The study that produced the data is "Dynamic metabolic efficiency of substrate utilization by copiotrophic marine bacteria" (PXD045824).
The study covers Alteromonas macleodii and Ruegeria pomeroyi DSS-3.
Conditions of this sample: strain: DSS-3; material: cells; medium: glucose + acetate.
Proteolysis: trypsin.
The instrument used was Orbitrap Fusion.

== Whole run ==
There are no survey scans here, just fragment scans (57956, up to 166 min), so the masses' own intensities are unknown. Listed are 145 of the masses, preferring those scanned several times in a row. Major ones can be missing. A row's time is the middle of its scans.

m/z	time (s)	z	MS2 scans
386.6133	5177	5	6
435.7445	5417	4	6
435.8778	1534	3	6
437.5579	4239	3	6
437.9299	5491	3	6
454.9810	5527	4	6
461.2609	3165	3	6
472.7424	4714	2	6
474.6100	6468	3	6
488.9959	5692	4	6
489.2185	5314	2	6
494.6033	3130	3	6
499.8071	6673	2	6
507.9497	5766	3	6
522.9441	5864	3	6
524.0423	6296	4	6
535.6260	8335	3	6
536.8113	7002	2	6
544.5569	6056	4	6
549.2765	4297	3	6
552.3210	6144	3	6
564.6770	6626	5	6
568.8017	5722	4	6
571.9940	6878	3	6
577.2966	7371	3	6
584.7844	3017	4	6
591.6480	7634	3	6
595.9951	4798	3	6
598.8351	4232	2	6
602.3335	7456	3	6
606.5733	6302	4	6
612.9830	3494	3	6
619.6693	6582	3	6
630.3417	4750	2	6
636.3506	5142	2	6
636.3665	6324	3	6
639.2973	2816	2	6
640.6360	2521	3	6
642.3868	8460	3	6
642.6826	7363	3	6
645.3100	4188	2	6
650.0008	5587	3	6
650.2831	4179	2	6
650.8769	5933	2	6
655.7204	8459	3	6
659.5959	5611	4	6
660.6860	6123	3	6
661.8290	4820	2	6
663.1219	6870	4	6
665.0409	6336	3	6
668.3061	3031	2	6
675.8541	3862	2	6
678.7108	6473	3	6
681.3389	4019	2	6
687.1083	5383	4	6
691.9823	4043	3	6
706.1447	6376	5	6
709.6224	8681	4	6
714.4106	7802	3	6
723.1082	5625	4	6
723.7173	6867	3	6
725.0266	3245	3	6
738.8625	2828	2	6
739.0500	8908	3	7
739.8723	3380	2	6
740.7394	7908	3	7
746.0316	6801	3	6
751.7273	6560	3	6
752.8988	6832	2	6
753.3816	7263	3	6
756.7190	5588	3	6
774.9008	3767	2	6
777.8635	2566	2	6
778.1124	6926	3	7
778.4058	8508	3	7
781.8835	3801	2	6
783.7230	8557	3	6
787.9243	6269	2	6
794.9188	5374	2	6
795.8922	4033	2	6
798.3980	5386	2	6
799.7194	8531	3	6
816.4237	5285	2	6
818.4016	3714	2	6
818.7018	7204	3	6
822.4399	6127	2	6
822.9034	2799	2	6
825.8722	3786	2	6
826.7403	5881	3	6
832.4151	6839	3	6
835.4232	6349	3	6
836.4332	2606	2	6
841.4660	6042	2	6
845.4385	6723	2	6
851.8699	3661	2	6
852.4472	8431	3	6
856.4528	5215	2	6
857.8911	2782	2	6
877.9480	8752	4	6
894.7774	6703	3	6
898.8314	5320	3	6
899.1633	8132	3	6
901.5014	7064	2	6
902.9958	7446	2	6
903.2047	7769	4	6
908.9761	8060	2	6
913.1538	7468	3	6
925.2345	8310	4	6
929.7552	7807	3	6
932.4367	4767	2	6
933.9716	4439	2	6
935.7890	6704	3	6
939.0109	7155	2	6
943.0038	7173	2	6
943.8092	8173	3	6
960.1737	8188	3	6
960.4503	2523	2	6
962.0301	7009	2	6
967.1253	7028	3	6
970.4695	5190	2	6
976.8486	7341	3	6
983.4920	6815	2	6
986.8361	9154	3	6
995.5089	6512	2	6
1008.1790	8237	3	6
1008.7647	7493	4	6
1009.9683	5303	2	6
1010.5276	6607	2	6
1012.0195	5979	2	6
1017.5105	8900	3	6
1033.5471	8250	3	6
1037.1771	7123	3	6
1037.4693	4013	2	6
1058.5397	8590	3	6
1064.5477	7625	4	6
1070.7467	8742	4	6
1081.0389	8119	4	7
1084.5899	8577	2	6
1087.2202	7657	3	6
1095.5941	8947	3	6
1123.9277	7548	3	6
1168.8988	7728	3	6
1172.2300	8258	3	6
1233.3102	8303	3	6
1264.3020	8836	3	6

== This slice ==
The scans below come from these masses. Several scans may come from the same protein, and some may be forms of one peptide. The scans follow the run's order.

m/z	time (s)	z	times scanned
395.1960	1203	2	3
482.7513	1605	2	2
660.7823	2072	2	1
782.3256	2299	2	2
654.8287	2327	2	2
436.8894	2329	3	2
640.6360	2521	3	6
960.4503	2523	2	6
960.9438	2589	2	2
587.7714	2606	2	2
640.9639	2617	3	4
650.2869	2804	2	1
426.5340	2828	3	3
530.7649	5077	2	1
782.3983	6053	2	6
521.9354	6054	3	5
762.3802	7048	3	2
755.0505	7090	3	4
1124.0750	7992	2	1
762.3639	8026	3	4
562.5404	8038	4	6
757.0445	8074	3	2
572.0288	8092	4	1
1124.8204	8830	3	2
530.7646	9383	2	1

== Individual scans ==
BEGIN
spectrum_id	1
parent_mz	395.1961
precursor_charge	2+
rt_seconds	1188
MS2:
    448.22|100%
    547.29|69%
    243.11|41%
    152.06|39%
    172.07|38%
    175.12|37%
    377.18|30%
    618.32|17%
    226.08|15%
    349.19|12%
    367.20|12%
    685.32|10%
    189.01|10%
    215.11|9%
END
First choice: NGAVASDR
Confidence: 99%
Protein: Outer membrane porin (SPO3430, Q5LMY2)
Interpreted peaks:
- 172.07: b2
- 175.12: y1
- 215.11: a3
- 226.08: b3-NH3
- 243.11: b3
- 377.18: y3
- 448.22: y4
- 547.29: y5
- 618.32: y6

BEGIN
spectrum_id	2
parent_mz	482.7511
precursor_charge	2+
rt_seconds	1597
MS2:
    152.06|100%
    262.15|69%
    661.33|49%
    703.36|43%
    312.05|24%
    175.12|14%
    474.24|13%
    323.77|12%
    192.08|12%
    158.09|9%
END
First choice: FRAQAESR
Confidence: 90%
Protein: Outer membrane porin (SPO3430, Q5LMY2)
Interpreted peaks:
- 158.09: y1-NH3
- 175.12: y1
- 262.15: y2
- 474.24: precursor-NH3++
- 661.33: y6
- 703.36: b6

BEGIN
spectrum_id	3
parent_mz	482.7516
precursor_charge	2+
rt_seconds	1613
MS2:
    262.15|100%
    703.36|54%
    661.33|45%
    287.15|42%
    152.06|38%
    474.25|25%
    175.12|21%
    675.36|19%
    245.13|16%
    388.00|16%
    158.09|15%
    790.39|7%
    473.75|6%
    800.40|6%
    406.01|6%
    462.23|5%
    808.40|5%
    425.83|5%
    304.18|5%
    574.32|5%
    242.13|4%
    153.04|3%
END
Same precursor as scan 2 and at about the same time. Shared peaks include scan 2's b6, y1, y2 and y6.
First choice: FRAQAESR
Confidence: 99%
Protein: Outer membrane porin (SPO3430, Q5LMY2)
Interpreted peaks:
- 158.09: y1-NH3
- 175.12: y1
- 245.13: y2-NH3
- 262.15: y2
- 287.15: b2-NH3
- 304.18: b2
- 462.23: y4
- 473.75: precursor-H2O++
- 474.25: precursor-NH3++
- 574.32: b5
- 661.33: y6
- 675.36: a6
- 703.36: b6
- 790.39: b7
- 800.40: y7-NH3

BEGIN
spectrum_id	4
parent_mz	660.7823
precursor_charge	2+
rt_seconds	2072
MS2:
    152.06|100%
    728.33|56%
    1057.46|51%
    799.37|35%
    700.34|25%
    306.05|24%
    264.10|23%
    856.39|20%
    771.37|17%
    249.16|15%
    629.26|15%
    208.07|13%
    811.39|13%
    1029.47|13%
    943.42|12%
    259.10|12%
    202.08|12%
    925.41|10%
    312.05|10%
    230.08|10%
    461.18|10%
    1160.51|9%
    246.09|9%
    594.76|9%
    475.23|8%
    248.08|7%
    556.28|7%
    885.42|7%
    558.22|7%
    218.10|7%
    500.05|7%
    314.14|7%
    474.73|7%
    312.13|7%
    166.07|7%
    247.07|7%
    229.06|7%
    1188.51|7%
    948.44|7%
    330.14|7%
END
First choice: GDNRDAVAGSNMN
Confidence: 99%
Protein: Outer membrane porin (SPO3430, Q5LMY2)
Interpreted peaks:
- 202.08: SN internal
- 230.08: DN internal
- 246.09: y2-H2O
- 247.07: y2-NH3
- 259.10: a3
- 264.10: y2
- 330.14: AGSN internal
- 594.76: b12++
- 629.26: b6
- 700.34: a7
- 728.33: b7
- 771.37: a8
- 799.37: b8
- 856.39: b9
- 925.41: b10-H2O
- 943.42: b10
- 1029.47: a11
- 1057.46: b11
- 1160.51: a12
- 1188.51: b12

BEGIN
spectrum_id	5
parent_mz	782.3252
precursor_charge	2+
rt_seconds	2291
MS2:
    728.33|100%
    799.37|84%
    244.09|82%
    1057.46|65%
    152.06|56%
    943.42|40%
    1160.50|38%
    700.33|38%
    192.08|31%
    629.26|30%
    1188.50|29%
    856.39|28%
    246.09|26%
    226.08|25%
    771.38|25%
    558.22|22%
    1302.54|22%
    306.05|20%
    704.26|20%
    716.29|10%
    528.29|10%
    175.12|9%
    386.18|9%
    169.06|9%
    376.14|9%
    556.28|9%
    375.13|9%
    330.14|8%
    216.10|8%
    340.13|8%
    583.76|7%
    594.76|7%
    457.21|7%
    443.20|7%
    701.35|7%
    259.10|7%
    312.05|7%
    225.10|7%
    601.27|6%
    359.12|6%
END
Compared with scan 4, the neutral mass is about 243.09 Da heavier. The peaks in common include scan 4's b6, b7, b8, b9, b10, b11, b12 and b12++.
First choice: GDNRDAVAGSNMNEGG
Confidence: 99%
Protein: Outer membrane porin (SPO3430, Q5LMY2)
Interpreted peaks:
- 216.10: AGS internal
- 244.09: y3-H2O
- 246.09: NM internal
- 259.10: a3
- 330.14: AGSN internal
- 359.12: y4-NH3
- 375.13: MNE internal
- 376.14: y4
- 386.18: DNR internal
- 443.20: b4
- 558.22: b5
- 594.76: b12++
- 601.27: a6
- 629.26: b6
- 700.33: a7
- 716.29: b14++
- 728.33: b7
- 771.38: a8
- 799.37: b8
- 856.39: b9
- 943.42: b10
- 1057.46: b11
- 1160.50: a12
- 1188.50: b12
- 1302.54: b13

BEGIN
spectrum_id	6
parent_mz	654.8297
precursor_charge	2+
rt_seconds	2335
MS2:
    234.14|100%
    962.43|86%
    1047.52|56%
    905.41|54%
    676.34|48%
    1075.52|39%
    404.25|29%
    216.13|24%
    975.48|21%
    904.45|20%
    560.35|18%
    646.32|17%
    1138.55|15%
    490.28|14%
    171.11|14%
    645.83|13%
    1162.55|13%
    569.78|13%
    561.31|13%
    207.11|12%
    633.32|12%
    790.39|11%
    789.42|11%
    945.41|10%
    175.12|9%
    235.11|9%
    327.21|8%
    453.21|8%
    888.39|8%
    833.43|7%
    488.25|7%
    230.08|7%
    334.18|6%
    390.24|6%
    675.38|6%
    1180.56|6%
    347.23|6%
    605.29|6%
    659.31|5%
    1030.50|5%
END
First choice: RVAYADNDGISK
Confidence: 99%
Protein: Outer membrane porin (SPO3430, Q5LMY2)
Interpreted peaks:
- 171.11: VA internal
- 207.11: AY-CO internal
- 216.13: y2-H2O
- 230.08: DN internal
- 234.14: y2
- 235.11: AY internal
- 327.21: b3
- 334.18: VAY internal
- 347.23: y3
- 404.25: y4
- 453.21: b8++
- 490.28: b4
- 561.31: b5
- 633.32: y6
- 645.83: precursor-H2O++
- 646.32: precursor-NH3++
- 659.31: b6-NH3
- 676.34: b6
- 888.39: b8-NH3
- 905.41: b8
- 945.41: b9-NH3
- 962.43: b9
- 1047.52: a10
- 1075.52: b10
- 1162.55: b11

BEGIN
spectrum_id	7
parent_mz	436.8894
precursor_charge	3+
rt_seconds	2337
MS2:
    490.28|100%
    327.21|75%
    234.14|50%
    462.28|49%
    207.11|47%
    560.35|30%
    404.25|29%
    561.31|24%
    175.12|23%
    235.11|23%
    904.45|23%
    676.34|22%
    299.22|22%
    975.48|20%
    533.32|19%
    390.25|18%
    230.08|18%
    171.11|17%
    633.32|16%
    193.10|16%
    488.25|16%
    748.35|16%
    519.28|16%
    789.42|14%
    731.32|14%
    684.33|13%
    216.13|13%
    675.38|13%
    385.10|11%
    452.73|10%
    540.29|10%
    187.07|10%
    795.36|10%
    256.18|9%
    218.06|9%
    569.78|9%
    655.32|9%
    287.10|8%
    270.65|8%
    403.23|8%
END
Same neutral mass as scan 6, in a different charge state and at about the same time. The peaks in common include scan 6's b3, b4, b5, b6, y2, y4 and y6.
First choice: RVAYADNDGISK
Confidence: 99%
Protein: Outer membrane porin (SPO3430, Q5LMY2)
Interpreted peaks:
- 171.11: VA internal
- 187.07: AD internal
- 207.11: AY-CO internal
- 216.13: y2-H2O
- 230.08: DN internal
- 234.14: y2
- 235.11: AY internal
- 256.18: b2
- 287.10: NDG internal
- 299.22: a3
- 327.21: b3
- 404.25: y4
- 462.28: a4
- 490.28: b4
- 519.28: y5
- 533.32: a5
- 561.31: b5
- 633.32: y6
- 676.34: b6
- 731.32: y7-NH3
- 748.35: y7

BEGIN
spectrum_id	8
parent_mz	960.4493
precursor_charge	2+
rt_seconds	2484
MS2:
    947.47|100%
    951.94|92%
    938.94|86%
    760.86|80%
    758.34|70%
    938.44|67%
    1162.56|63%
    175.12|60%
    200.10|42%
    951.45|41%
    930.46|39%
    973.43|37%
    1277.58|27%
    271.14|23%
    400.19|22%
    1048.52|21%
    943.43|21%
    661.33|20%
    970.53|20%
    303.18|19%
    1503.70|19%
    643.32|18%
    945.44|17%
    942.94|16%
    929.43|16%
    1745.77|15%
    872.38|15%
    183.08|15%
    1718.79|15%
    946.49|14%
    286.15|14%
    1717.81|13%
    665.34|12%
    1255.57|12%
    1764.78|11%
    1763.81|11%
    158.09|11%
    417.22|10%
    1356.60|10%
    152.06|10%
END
First choice: AQAESRDNTPGGATFNGAR
Confidence: 99%
Protein: Outer membrane porin (SPO3430, Q5LMY2)
Interpreted peaks:
- 158.09: y1-NH3
- 175.12: y1
- 183.08: b2-NH3
- 200.10: b2
- 271.14: b3
- 286.15: y3-NH3
- 303.18: y3
- 400.19: y4-NH3
- 417.22: y4
- 643.32: b6
- 665.34: y6
- 758.34: b7
- 760.86: y15++
- 872.38: b8
- 945.44: a9
- 947.47: y10
- 951.45: precursor-H2O++
- 951.94: precursor-NH3++
- 973.43: b9
- 1048.52: y11
- 1162.56: y12
- 1255.57: b13
- 1277.58: y13
- 1356.60: b14
- 1745.77: b18

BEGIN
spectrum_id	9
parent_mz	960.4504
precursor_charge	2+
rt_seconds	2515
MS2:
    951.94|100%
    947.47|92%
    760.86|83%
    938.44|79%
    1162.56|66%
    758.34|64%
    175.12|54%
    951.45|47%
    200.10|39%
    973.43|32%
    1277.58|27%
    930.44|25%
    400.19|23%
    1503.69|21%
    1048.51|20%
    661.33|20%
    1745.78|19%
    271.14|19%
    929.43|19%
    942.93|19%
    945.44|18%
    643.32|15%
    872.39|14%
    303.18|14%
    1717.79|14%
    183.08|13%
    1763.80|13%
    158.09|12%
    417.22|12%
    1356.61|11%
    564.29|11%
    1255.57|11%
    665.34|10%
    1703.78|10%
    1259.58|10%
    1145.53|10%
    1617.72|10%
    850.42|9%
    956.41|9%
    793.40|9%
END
The same precursor as scan 8. Recurring here: that scan's y3, y4, y6, y10, y11, y12, y13 and y15++.
First choice: AQAESRDNTPGGATFNGAR
Confidence: 99%
Protein: Outer membrane porin (SPO3430, Q5LMY2)
Interpreted peaks:
- 158.09: y1-NH3
- 175.12: y1
- 183.08: b2-NH3
- 200.10: b2
- 271.14: b3
- 303.18: y3
- 417.22: y4
- 564.29: y5
- 643.32: b6
- 665.34: y6
- 758.34: b7
- 760.86: y15++
- 793.40: y8
- 850.42: y9
- 872.39: b8
- 930.44: y10-NH3
- 945.44: a9
- 947.47: y10
- 951.45: precursor-H2O++
- 951.94: precursor-NH3++
- 956.41: b9-NH3
- 973.43: b9
- 1048.51: y11
- 1145.53: y12-NH3
- 1162.56: y12
- 1255.57: b13
- 1259.58: y13-H2O
- 1277.58: y13
- 1356.61: b14
- 1503.69: b15
- 1617.72: b16
- 1703.78: y17-NH3
- 1717.79: a18
- 1745.78: b18

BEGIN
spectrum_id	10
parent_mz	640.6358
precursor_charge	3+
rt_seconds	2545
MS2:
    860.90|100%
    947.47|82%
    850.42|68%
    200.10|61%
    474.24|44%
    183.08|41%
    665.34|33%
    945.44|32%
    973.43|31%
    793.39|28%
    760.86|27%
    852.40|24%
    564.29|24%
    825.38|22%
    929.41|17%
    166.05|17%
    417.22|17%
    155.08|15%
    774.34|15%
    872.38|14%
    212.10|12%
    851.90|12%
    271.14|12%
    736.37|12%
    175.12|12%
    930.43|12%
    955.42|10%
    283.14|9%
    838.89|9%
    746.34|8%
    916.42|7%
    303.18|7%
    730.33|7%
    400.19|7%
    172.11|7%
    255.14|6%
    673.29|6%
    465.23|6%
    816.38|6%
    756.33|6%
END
Same neutral mass as scan 9, in a different charge state and at about the same time. The peaks in common include scan 9's y3, y4, y5, y6, y8, y9, y10 and y15++.
First choice: AQAESRDNTPGGATFNGAR
Confidence: 99%
Protein: Outer membrane porin (SPO3430, Q5LMY2)
Interpreted peaks:
- 155.08: PG internal
- 172.11: a2
- 175.12: y1
- 183.08: b2-NH3
- 200.10: b2
- 212.10: PGG internal
- 271.14: b3
- 283.14: PGGA internal
- 303.18: y3
- 400.19: y4-NH3
- 417.22: y4
- 465.23: y10-H2O++
- 474.24: y10++
- 564.29: y5
- 665.34: y6
- 736.37: y7
- 760.86: y15++
- 793.39: y8
- 816.38: y16-H2O++
- 825.38: y16++
- 850.42: y9
- 851.90: y17-H2O++
- 852.40: y17-H2O++ isotope
- 860.90: y17++
- 872.38: b8
- 916.42: y18-NH3++
- 945.44: a9
- 947.47: y10
- 955.42: b9-H2O
- 973.43: b9

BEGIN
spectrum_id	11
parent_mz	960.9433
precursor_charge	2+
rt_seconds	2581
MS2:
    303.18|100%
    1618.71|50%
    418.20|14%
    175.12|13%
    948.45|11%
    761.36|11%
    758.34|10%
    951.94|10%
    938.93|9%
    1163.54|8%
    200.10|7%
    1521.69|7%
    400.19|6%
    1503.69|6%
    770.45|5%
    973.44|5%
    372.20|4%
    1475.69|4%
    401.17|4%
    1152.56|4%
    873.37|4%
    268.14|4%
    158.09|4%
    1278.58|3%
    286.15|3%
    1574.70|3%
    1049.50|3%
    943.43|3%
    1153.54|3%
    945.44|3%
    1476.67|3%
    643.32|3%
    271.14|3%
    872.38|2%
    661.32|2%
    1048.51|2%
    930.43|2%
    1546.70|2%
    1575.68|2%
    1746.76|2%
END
Relative to scan 9, this peptide measures about 0.99 Da heavier. Recurring here: that scan's b3, b6, b7, b8, b9, b15, y1 and y3. Shifted by that mass: scan 9's b16 to 1618.71, b18 to 1746.76, y4 to 418.20, y10 to 948.45, y11 to 1049.50.
First choice: AQAESRDNTPGGATFN[Deamidated]GAR
Confidence: 99%
Protein: Outer membrane porin (SPO3430, Q5LMY2)
Interpreted peaks:
- 158.09: y1-NH3
- 175.12: y1
- 200.10: b2
- 271.14: b3
- 286.15: y3-NH3
- 303.18: y3
- 400.19: y4-H2O
- 401.17: y4-NH3
- 418.20: y4
- 643.32: b6
- 758.34: b7
- 761.36: y15++
- 872.38: b8
- 945.44: a9
- 948.45: y10
- 951.94: precursor-H2O++
- 973.44: b9
- 1049.50: y11
- 1163.54: y12
- 1278.58: y13
- 1475.69: a15
- 1503.69: b15
- 1618.71: b16
- 1746.76: b18

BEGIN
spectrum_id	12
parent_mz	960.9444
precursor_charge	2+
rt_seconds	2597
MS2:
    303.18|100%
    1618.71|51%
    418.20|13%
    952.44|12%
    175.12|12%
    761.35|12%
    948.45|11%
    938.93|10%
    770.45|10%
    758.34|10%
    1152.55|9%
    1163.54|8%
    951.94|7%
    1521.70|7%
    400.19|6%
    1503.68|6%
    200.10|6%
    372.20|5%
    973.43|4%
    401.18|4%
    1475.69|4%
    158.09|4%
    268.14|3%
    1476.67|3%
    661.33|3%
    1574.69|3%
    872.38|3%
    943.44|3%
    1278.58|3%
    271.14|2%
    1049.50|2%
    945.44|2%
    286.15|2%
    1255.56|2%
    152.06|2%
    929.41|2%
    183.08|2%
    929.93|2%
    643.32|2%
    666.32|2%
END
The same precursor as scan 11 and at about the same time. The peaks in common include scan 11's y1, y3, y4, y10, y11, y12, y13 and y15++.
First choice: AQAESRDNTPGGATFN[Deamidated]GAR
Confidence: 99%
Protein: Outer membrane porin (SPO3430, Q5LMY2)
Interpreted peaks:
- 158.09: y1-NH3
- 175.12: y1
- 183.08: b2-NH3
- 200.10: b2
- 271.14: b3
- 286.15: y3-NH3
- 303.18: y3
- 400.19: y4-H2O
- 401.18: y4-NH3
- 418.20: y4
- 643.32: b6
- 666.32: y6
- 758.34: b7
- 761.35: y15++
- 872.38: b8
- 945.44: a9
- 948.45: y10
- 951.94: precursor-H2O++
- 952.44: precursor-NH3++
- 973.43: b9
- 1049.50: y11
- 1163.54: y12
- 1255.56: b13
- 1278.58: y13
- 1475.69: a15
- 1503.68: b15
- 1521.70: y15
- 1618.71: b16

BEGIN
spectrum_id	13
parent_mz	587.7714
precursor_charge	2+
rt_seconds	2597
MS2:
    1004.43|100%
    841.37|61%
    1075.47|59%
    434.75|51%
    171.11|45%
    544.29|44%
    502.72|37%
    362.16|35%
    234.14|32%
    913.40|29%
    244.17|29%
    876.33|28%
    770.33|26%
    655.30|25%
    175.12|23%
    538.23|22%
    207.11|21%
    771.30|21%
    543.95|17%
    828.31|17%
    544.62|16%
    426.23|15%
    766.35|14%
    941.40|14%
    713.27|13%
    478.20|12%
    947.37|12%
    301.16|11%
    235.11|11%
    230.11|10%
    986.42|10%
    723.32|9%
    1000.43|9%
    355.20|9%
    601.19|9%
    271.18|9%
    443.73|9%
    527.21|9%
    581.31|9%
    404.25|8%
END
Relative to scan 6, the neutral mass is about 134.12 Da lighter. The peaks in common include that scan's y2 and y4. Moved by the same mass: that scan's b8 to 771.30 (b7 here), b9 to 828.31 (b8 here), b10 to 941.40 (b9 here).
First choice: VAYADNDGISK plus a sodium ion in place of a proton (+21.982 Da), site not determined
Confidence: 90%
Protein: Outer membrane porin (SPO3430, Q5LMY2)
Interpreted peaks:
- 171.11: b2
- 207.11: AY-CO internal
- 234.14: y2
- 235.11: AY internal
- 404.25: y4
- 502.72: y9++
- 538.23: y10++
- 655.30: y6
- 770.33: y7
- 771.30: b7
- 828.31: b8
- 841.37: y8
- 913.40: a9
- 941.40: b9
- 986.42: y9-H2O
- 1004.43: y9
- 1075.47: y10

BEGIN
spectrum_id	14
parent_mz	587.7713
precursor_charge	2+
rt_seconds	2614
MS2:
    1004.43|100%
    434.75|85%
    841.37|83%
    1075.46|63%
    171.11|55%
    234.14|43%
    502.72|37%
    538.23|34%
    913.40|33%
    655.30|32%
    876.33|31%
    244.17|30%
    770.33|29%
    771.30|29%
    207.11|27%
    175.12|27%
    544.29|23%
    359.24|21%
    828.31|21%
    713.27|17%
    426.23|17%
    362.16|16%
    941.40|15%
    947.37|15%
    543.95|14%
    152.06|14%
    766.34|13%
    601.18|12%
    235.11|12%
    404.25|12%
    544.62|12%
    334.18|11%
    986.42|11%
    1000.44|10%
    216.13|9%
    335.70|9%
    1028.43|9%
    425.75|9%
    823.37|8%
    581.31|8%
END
Same precursor as scan 13 and at about the same time. A modification may sit on another residue here, which would move the fragments between the two sites. Recurring here: that scan's y2, y4, y7, y8, y9, y9++, y10 and y10++.
First choice: VAYADNDGISK with a sodium ion in place of a proton (+21.982 Da); the site is not settled
Confidence: 90%
Protein: Outer membrane porin (SPO3430, Q5LMY2)
Interpreted peaks:
- 171.11: b2
- 207.11: AY-CO internal
- 216.13: y2-H2O
- 234.14: y2
- 235.11: AY internal
- 334.18: b3
- 404.25: y4
- 502.72: y9++
- 538.23: y10++
- 770.33: y7
- 771.30: b7
- 828.31: b8
- 841.37: y8
- 913.40: a9
- 941.40: b9
- 986.42: y9-H2O
- 1000.44: a10
- 1004.43: y9
- 1028.43: b10
- 1075.46: y10

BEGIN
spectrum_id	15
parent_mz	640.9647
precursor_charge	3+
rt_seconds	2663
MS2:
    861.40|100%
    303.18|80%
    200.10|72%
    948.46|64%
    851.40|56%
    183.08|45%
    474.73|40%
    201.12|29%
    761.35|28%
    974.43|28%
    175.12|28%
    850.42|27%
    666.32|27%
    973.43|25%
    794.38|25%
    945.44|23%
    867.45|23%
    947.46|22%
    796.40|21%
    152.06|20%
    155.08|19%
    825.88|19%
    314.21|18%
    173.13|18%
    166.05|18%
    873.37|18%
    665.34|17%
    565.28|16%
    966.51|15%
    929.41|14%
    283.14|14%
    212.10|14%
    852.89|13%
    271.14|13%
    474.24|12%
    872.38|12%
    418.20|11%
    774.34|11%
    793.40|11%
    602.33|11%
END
Same neutral mass as scan 11, in a different charge state. Shared peaks include scan 11's b3, b8, b9, y1, y3, y4, y10 and y15++.
First choice: AQAESRDNTPGGATFN[Deamidated]GAR
Confidence: 99%
Protein: Outer membrane porin (SPO3430, Q5LMY2)
Interpreted peaks:
- 155.08: PG internal
- 175.12: y1
- 183.08: b2-NH3
- 200.10: b2
- 212.10: PGG internal
- 271.14: b3
- 283.14: y5++
- 303.18: y3
- 418.20: y4
- 474.73: y10++
- 565.28: y5
- 666.32: y6
- 761.35: y15++
- 794.38: y8
- 825.88: y16++
- 851.40: y9
- 852.89: y17-NH3++
- 861.40: y17++
- 872.38: b8
- 945.44: a9
- 948.46: y10
- 973.43: b9

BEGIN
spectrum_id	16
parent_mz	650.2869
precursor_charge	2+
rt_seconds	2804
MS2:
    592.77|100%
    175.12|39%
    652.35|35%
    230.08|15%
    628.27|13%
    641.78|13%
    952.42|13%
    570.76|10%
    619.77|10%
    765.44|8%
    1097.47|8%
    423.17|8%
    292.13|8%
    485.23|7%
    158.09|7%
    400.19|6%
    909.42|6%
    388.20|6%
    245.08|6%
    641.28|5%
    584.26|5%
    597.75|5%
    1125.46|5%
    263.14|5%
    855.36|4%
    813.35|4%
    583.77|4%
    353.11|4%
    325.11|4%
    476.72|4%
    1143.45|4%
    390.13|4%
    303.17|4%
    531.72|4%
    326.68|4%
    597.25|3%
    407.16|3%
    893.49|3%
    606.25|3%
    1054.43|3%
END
First choice: unassigned

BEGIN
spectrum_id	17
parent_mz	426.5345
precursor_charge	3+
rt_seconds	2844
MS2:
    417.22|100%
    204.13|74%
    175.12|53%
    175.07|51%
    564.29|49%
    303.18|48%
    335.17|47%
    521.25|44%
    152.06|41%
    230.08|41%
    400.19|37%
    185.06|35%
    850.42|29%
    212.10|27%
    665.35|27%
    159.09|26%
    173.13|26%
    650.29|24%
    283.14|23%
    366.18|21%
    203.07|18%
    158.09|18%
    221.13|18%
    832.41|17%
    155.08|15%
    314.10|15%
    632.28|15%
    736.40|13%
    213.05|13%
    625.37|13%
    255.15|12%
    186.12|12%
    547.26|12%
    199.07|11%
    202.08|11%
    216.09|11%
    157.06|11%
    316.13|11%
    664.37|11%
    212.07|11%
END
Against scan 8, this peptide measures about 642.30 Da lighter. Recurring here: that scan's y1, y3 and y4. Shifted by that mass: that scan's b8 to 230.08 (b2 here).
First choice: DNTPGGATFNGAR
Confidence: 99%
Protein: Outer membrane porin (SPO3430, Q5LMY2)
Interpreted peaks:
- 155.08: PG internal
- 158.09: y1-NH3
- 175.12: y1
- 202.08: a2
- 212.07: b2-H2O
- 212.10: PGG internal
- 213.05: b2-NH3
- 230.08: b2
- 283.14: PGGA internal
- 303.18: y3
- 314.10: b3-NH3
- 400.19: y4-NH3
- 417.22: y4
- 547.26: y5-NH3
- 564.29: y5
- 832.41: y9-H2O
- 850.42: y9

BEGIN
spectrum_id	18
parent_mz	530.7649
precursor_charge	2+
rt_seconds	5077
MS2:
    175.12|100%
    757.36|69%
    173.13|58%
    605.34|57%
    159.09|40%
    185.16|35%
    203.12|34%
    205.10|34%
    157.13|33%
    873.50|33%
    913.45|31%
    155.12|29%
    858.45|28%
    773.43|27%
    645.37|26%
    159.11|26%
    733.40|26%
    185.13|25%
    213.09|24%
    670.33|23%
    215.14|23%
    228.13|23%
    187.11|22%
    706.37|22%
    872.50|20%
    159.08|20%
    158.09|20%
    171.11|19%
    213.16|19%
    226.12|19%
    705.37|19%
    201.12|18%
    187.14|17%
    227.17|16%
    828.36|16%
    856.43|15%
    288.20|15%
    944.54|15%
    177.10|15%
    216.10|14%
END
First choice: FGVSYQGFR
Confidence: 99%
Protein: Outer membrane porin (SPO3430, Q5LMY2)
Interpreted peaks:
- 158.09: y1-NH3
- 175.12: y1
- 177.10: a2
- 205.10: b2
- 670.33: y5
- 757.36: y6
- 856.43: y7
- 913.45: y8

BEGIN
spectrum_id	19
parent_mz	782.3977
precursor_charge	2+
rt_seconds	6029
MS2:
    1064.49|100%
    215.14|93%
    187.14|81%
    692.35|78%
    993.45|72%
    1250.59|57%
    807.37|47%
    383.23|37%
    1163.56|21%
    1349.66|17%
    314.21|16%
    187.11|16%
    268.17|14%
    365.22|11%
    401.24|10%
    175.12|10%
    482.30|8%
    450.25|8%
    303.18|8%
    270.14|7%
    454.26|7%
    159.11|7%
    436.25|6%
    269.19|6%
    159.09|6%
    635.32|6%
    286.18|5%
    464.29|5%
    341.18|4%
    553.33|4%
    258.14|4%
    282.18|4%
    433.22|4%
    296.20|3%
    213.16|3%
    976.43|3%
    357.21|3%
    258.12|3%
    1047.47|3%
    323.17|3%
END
First choice: TLVSVAWDGGQFGAR
Confidence: 99%
Protein: Outer membrane porin (SPO3430, Q5LMY2)
Interpreted peaks:
- 159.09: imm(W)
- 159.11: VS-CO internal
- 175.12: y1
- 187.11: VS internal
- 187.14: a2
- 213.16: LV internal
- 215.14: b2
- 258.12: AW internal
- 258.14: SVA internal
- 268.17: VSV-H2O internal
- 286.18: VSV internal
- 296.20: b3-H2O
- 303.18: y3
- 314.21: b3
- 357.21: VSVA internal
- 383.23: b4-H2O
- 401.24: b4
- 433.22: y4-NH3
- 450.25: y4
- 482.30: b5-H2O
- 553.33: b6-H2O
- 635.32: y6
- 692.35: y7
- 807.37: y8
- 976.43: y9-NH3
- 993.45: y9
- 1047.47: y10-NH3
- 1064.49: y10
- 1163.56: y11
- 1250.59: y12
- 1349.66: y13

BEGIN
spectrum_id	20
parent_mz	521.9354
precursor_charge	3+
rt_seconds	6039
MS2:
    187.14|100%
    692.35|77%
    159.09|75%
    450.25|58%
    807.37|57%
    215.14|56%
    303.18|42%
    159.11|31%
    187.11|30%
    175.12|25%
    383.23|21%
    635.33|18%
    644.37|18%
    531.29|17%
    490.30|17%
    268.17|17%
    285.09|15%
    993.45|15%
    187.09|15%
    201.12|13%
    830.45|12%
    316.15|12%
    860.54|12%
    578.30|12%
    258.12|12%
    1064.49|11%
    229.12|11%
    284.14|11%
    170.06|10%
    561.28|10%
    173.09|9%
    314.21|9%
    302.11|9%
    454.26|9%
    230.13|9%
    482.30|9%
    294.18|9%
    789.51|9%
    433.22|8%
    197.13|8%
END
The same neutral mass as scan 19, at another charge and at about the same time. Recurring here: that scan's y1, y3, y4, y6, y7, y8, y9 and y10.
First choice: TLVSVAWDGGQFGAR
Confidence: 99%
Protein: Outer membrane porin (SPO3430, Q5LMY2)
Interpreted peaks:
- 159.09: imm(W)
- 159.11: VS-CO internal
- 175.12: y1
- 187.11: VS internal
- 187.14: a2
- 197.13: b2-H2O
- 215.14: b2
- 230.13: AW-CO internal
- 258.12: AW internal
- 302.11: WD internal
- 303.18: y3
- 314.21: b3
- 383.23: b4-H2O
- 433.22: y4-NH3
- 450.25: y4
- 482.30: b5-H2O
- 561.28: y5-NH3
- 578.30: y5
- 635.33: y6
- 692.35: y7
- 807.37: y8
- 993.45: y9
- 1064.49: y10

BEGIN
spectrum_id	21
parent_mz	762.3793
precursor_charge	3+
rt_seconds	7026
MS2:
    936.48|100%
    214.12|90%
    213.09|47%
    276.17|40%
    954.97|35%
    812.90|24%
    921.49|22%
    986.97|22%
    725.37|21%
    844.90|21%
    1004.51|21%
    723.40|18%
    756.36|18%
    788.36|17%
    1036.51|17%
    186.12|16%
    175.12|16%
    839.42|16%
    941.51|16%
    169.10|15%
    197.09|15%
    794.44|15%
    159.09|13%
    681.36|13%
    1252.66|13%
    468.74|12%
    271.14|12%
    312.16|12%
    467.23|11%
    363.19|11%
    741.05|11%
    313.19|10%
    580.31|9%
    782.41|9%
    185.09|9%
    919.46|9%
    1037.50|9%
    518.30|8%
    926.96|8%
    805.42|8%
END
First choice: VNVGNIIGAVENM[Oxidation]PGTYLETR + a sodium ion in place of a proton (+21.982 Da) (site open)
Confidence: 90%
Protein: Outer membrane porin (SPO3430, Q5LMY2)
Interpreted peaks:
- 175.12: y1
- 186.12: a2
- 197.09: b2-NH3
- 214.12: b2
- 271.14: NVG internal
- 276.17: y2
- 313.19: b3
- 467.23: b5-NH3
- 468.74: y8++
- 518.30: y4
- 580.31: b6-NH3
- 681.36: y5
- 741.05: precursor-CH4SO+++
- 756.36: y14-CH4SO++
- 782.41: y6
- 788.36: y14++
- 812.90: y15-CH4SO++
- 839.42: y7
- 844.90: y15++
- 936.48: y8
- 954.97: y18-CH4SO++
- 986.97: y18++
- 1004.51: y19-CH4SO++
- 1036.51: y19++

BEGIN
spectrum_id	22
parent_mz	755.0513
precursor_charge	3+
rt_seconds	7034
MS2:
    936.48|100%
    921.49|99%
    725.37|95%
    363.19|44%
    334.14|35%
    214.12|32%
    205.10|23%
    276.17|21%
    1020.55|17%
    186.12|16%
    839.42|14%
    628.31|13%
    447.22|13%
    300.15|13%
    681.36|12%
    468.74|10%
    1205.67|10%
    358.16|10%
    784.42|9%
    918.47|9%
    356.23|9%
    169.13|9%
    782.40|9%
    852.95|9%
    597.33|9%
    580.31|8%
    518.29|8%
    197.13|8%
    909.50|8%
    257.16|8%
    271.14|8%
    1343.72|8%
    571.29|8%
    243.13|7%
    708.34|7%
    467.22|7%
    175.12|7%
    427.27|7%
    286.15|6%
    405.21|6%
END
Against scan 21, the neutral mass is about 21.98 Da lighter. The peaks in common include scan 21's y1, y2, y4, y5, y6, y7, y8 and y8++.
First choice: VNVGNIIGAVENM[Oxidation]PGTYLETR
Confidence: 99%
Protein: Outer membrane porin (SPO3430, Q5LMY2)
Interpreted peaks:
- 175.12: y1
- 186.12: a2
- 214.12: b2
- 271.14: NVG internal
- 276.17: y2
- 300.15: AVE internal
- 405.21: y3
- 467.22: b5-NH3
- 468.74: y8++
- 518.29: y4
- 580.31: b6-NH3
- 597.33: b6
- 681.36: y5
- 782.40: y6
- 839.42: y7
- 918.47: y8-H2O
- 936.48: y8
Probable co-eluting peptide: FGELLDELAAGKVPVPGPQNGR, 3+, precursor 755.41. Ions: b2 205.10, b3 334.14, b4 447.22, y5 571.29, y6 628.31, y7 725.37, y9 921.49, y10 1020.55, y12 1205.67, b13 1343.72

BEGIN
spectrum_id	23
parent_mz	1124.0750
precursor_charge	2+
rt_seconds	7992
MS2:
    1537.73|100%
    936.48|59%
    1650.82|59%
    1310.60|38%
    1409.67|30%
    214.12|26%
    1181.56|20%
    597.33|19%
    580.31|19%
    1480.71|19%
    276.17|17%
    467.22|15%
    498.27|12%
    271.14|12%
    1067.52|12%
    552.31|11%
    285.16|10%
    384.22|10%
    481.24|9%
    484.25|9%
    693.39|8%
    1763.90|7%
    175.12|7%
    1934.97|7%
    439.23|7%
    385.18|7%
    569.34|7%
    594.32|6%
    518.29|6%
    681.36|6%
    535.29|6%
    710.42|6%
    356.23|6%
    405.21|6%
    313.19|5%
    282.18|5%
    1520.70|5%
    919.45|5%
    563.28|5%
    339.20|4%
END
Compared with scan 22, this peptide measures about 16.00 Da lighter. Shared peaks include that scan's b2, b6, y1, y2, y3, y4, y5 and y8.
First choice: VNVGNIIGAVENMPGTYLETR
Confidence: 99%
Protein: Outer membrane porin (SPO3430, Q5LMY2)
Interpreted peaks:
- 175.12: y1
- 214.12: b2
- 271.14: NVG internal
- 276.17: y2
- 285.16: GNI internal
- 313.19: b3
- 384.22: VGNI internal
- 385.18: NVGN internal
- 405.21: y3
- 467.22: b5-NH3
- 484.25: b5
- 518.29: y4
- 569.34: a6
- 580.31: b6-NH3
- 597.33: b6
- 681.36: y5
- 693.39: b7-NH3
- 710.42: b7
- 919.45: y8-NH3
- 936.48: y8
- 1067.52: y9
- 1181.56: y10
- 1310.60: y11
- 1409.67: y12
- 1480.71: y13
- 1520.70: y14-NH3
- 1537.73: y14
- 1650.82: y15
- 1763.90: y16
- 1934.97: y18

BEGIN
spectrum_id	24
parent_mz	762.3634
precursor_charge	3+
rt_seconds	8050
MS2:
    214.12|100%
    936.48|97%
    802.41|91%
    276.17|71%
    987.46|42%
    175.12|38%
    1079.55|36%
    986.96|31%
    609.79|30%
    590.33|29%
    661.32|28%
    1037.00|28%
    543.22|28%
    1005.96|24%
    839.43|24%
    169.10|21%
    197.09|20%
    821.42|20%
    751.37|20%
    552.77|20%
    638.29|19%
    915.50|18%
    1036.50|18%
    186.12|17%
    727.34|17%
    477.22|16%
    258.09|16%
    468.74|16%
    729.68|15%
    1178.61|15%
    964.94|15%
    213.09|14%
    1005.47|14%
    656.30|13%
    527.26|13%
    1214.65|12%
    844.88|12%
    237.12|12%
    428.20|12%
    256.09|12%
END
First choice: VNVGNIIGAVENMPGTYLETR plus a calcium ion in place of two protons (+37.947 Da), site not determined
Confidence: 40%
Protein: Outer membrane porin (SPO3430, Q5LMY2), if the peptide is right
Interpreted peaks:
- 175.12: y1
- 186.12: a2
- 197.09: b2-NH3
- 214.12: b2
- 276.17: y2
- 468.74: y8++
- 661.32: PGTYLE internal
- 839.43: y7
- 844.88: y15++
- 936.48: y8
- 986.96: y18++
- 987.46: y18++ isotope
- 1036.50: y19++
- 1037.00: y19++ isotope

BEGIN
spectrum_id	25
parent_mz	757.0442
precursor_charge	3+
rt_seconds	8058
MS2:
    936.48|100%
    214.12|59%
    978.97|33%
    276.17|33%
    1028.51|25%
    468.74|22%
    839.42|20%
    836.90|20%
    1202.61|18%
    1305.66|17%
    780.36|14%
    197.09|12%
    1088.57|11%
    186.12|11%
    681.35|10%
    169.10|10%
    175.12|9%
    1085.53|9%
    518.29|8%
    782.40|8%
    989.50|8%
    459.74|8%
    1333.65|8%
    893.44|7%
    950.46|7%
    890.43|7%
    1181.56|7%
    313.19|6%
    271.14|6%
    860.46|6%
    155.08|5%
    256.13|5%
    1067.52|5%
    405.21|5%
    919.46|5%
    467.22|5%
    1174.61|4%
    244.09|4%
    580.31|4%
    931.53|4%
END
Compared with scan 21, this peptide measures about 16.01 Da lighter. Shared peaks include scan 21's y1, y2, y4, y5, y6, y7, y8 and y8++. Moved by the same mass, divided by the ion's charge: that scan's y14++ to 780.36, y15++ to 836.90, y18++ to 978.97, y19++ to 1028.51.
First choice: VNVGNIIGAVENMPGTYLETR plus a sodium ion in place of a proton (+21.982 Da), site not determined
Confidence: 90%
Protein: Outer membrane porin (SPO3430, Q5LMY2)
Interpreted peaks:
- 155.08: PG internal
- 175.12: y1
- 186.12: a2
- 197.09: b2-NH3
- 214.12: b2
- 256.13: PGT internal
- 271.14: NVG internal
- 276.17: y2
- 313.19: b3
- 405.21: y3
- 459.74: y8-H2O++
- 467.22: b5-NH3
- 468.74: y8++
- 518.29: y4
- 580.31: b6-NH3
- 681.35: y5
- 780.36: y14++
- 782.40: y6
- 836.90: y15++
- 839.42: y7
- 893.44: y16++
- 919.46: y8-NH3
- 936.48: y8
- 950.46: y17++
- 978.97: y18++
- 1028.51: y19++
- 1067.52: y9
- 1085.53: y20++
- 1088.57: b11
- 1174.61: a12
- 1181.56: y10
- 1202.61: b12
- 1305.66: a13
- 1333.65: b13

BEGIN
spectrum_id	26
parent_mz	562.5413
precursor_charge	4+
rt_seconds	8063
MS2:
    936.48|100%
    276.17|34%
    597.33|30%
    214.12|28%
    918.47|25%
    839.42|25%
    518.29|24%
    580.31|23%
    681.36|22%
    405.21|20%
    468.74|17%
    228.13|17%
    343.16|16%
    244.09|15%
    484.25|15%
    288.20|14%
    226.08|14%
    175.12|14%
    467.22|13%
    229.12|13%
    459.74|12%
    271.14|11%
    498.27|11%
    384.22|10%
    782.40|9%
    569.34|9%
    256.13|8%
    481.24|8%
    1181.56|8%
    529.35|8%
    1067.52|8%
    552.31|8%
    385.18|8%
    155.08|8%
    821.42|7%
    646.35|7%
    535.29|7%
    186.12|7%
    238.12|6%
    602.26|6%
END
The same neutral mass as scan 23, in a different charge state. The peaks in common include that scan's y1, y2, y3, y4, y5, y8, y9 and y10.
First choice: VNVGNIIGAVENMPGTYLETR
Confidence: 99%
Protein: Outer membrane porin (SPO3430, Q5LMY2)
Interpreted peaks:
- 155.08: PG internal
- 175.12: y1
- 186.12: a2
- 214.12: b2
- 226.08: EN-H2O internal
- 228.13: NI internal
- 229.12: VE internal
- 238.12: PGT-H2O internal
- 244.09: EN internal
- 256.13: PGT internal
- 271.14: NVG internal
- 276.17: y2
- 343.16: VEN internal
- 384.22: VGNI internal
- 385.18: NVGN internal
- 405.21: y3
- 459.74: y8-H2O++
- 467.22: b5-NH3
- 468.74: y8++
- 484.25: b5
- 518.29: y4
- 569.34: a6
- 580.31: b6-NH3
- 597.33: b6
- 681.36: y5
- 782.40: y6
- 839.42: y7
- 918.47: y8-H2O
- 936.48: y8
- 1067.52: y9
- 1181.56: y10

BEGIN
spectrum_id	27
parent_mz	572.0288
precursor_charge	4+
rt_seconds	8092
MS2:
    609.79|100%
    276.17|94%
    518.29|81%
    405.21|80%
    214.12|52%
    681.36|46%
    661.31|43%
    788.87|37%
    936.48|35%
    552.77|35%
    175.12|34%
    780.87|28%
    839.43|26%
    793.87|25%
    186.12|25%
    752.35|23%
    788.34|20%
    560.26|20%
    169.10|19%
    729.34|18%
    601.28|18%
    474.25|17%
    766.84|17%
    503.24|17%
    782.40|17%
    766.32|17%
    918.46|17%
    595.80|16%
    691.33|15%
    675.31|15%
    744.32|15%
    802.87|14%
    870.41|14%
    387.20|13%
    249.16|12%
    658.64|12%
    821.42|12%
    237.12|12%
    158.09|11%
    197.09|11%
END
Compared with scan 26, the neutral mass is about 37.95 Da heavier. Shared peaks include scan 26's y1, y2, y3, y4, y5, y6, y7 and y8.
First choice: VNVGNIIGAVENMPGTYLETR and a calcium ion in place of two protons (+37.947 Da), position not fixed by the fragments
Confidence: 90%
Protein: Outer membrane porin (SPO3430, Q5LMY2)
Interpreted peaks:
- 158.09: y1-NH3
- 175.12: y1
- 186.12: a2
- 197.09: b2-NH3
- 214.12: b2
- 276.17: y2
- 387.20: y3-H2O
- 405.21: y3
- 518.29: y4
- 661.31: PGTYLE internal
- 681.36: y5
- 782.40: y6
- 788.34: y14++
- 821.42: y7-H2O
- 839.43: y7
- 918.46: y8-H2O
- 936.48: y8

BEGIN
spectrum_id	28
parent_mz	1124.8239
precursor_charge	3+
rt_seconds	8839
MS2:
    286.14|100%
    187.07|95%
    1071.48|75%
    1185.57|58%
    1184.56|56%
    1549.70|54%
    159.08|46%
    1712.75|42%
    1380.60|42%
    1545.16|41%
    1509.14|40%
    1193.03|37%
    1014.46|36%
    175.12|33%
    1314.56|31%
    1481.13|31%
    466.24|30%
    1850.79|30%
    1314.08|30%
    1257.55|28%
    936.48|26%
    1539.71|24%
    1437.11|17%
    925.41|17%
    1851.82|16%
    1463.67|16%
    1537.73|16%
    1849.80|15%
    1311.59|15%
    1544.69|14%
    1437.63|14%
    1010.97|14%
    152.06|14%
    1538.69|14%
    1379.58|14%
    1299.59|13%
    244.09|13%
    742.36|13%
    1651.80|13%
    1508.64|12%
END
First choice: DAVAGSNMNEGGSYGIHYSYDLGGGASFEAGYR
Confidence: 90%
Protein: Outer membrane porin (SPO3430, Q5LMY2)
Interpreted peaks:
- 159.08: a2
- 175.12: y1
- 187.07: b2
- 244.09: NE internal
- 286.14: b3
- 466.24: y4
- 742.36: y6
- 925.41: y17++
- 1014.46: y10
- 1071.48: y11
- 1184.56: y12
- 1185.57: y12 isotope
- 1299.59: y13
- 1314.08: y25++
- 1379.58: y26++
- 1380.60: b28-H2O++
- 1481.13: b30-NH3++
- 1508.64: y29++
- 1509.14: b31-H2O++
- 1549.70: y15
- 1712.75: y16
- 1849.80: y17
- 1850.79: y17 isotope

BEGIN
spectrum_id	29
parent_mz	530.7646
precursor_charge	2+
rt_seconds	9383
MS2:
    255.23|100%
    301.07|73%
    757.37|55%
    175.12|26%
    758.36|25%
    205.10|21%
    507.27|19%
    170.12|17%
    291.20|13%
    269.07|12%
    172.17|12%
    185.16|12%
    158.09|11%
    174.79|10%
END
Same precursor as scan 18, but 72 min later. Shared peaks include that scan's b2, y1 and y6.
First choice: FGVSYQGFR
Confidence: 99%
Protein: Outer membrane porin (SPO3430, Q5LMY2)
Interpreted peaks:
- 158.09: y1-NH3
- 175.12: y1
- 205.10: b2
- 507.27: y4
- 757.37: y6

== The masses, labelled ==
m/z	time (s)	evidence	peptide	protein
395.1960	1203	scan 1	NGAVASDR	Outer membrane porin (Q5LMY2)
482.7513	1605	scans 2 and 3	FRAQAESR	Outer membrane porin (Q5LMY2)
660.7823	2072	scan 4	GDNRDAVAGSNMN	Outer membrane porin (Q5LMY2)
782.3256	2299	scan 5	GDNRDAVAGSNMNEGG	Outer membrane porin (Q5LMY2)
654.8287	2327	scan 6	RVAYADNDGISK	Outer membrane porin (Q5LMY2)
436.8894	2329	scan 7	RVAYADNDGISK	Outer membrane porin (Q5LMY2)
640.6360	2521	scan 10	AQAESRDNTPGGATFNGAR	Outer membrane porin (Q5LMY2)
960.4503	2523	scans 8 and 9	AQAESRDNTPGGATFNGAR	Outer membrane porin (Q5LMY2)
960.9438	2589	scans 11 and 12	AQAESRDNTPGGATFN[Deamidated]GAR	Outer membrane porin (Q5LMY2)
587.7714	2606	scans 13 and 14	VAYADNDGISK and a sodium ion in place of a proton (+21.982 Da), position not fixed by the fragments	Outer membrane porin (Q5LMY2)
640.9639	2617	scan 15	AQAESRDNTPGGATFN[Deamidated]GAR	Outer membrane porin (Q5LMY2)
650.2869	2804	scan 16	unknown	-
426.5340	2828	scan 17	DNTPGGATFNGAR	Outer membrane porin (Q5LMY2)
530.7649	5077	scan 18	FGVSYQGFR	Outer membrane porin (Q5LMY2)
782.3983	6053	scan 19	TLVSVAWDGGQFGAR	Outer membrane porin (Q5LMY2)
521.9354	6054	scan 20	TLVSVAWDGGQFGAR	Outer membrane porin (Q5LMY2)
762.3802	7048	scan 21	VNVGNIIGAVENM[Oxidation]PGTYLETR and a sodium ion in place of a proton (+21.982 Da), position not fixed by the fragments	Outer membrane porin (Q5LMY2)
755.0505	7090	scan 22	VNVGNIIGAVENM[Oxidation]PGTYLETR	Outer membrane porin (Q5LMY2)
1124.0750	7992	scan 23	VNVGNIIGAVENMPGTYLETR	Outer membrane porin (Q5LMY2)
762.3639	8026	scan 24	VNVGNIIGAVENMPGTYLETR and a calcium ion in place of two protons (+37.947 Da), position not fixed by the fragments (only a guess)	Outer membrane porin (Q5LMY2), if the peptide is right
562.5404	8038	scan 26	VNVGNIIGAVENMPGTYLETR	Outer membrane porin (Q5LMY2)
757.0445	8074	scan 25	VNVGNIIGAVENMPGTYLETR plus a sodium ion in place of a proton (+21.982 Da), site not determined	Outer membrane porin (Q5LMY2)
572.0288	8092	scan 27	VNVGNIIGAVENMPGTYLETR plus a calcium ion in place of two protons (+37.947 Da), site not determined	Outer membrane porin (Q5LMY2)
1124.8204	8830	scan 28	DAVAGSNMNEGGSYGIHYSYDLGGGASFEAGYR	Outer membrane porin (Q5LMY2)
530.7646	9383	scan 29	FGVSYQGFR	Outer membrane porin (Q5LMY2)

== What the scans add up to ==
- Scans 1, 2, 3, 4, 5, 6, 7, 8, 9, 10, 11, 12, 13, 14, 15, 17, 18, 19, 20, 21, 22, 23, 25, 26, 27, 28 and 29: 12 peptides of Outer membrane porin (SPO3430, Q5LMY2). These scans cover residues 81-131, 188-195, 224-249 and 284-320 of its 337 residues. Scan 24 may belong here too.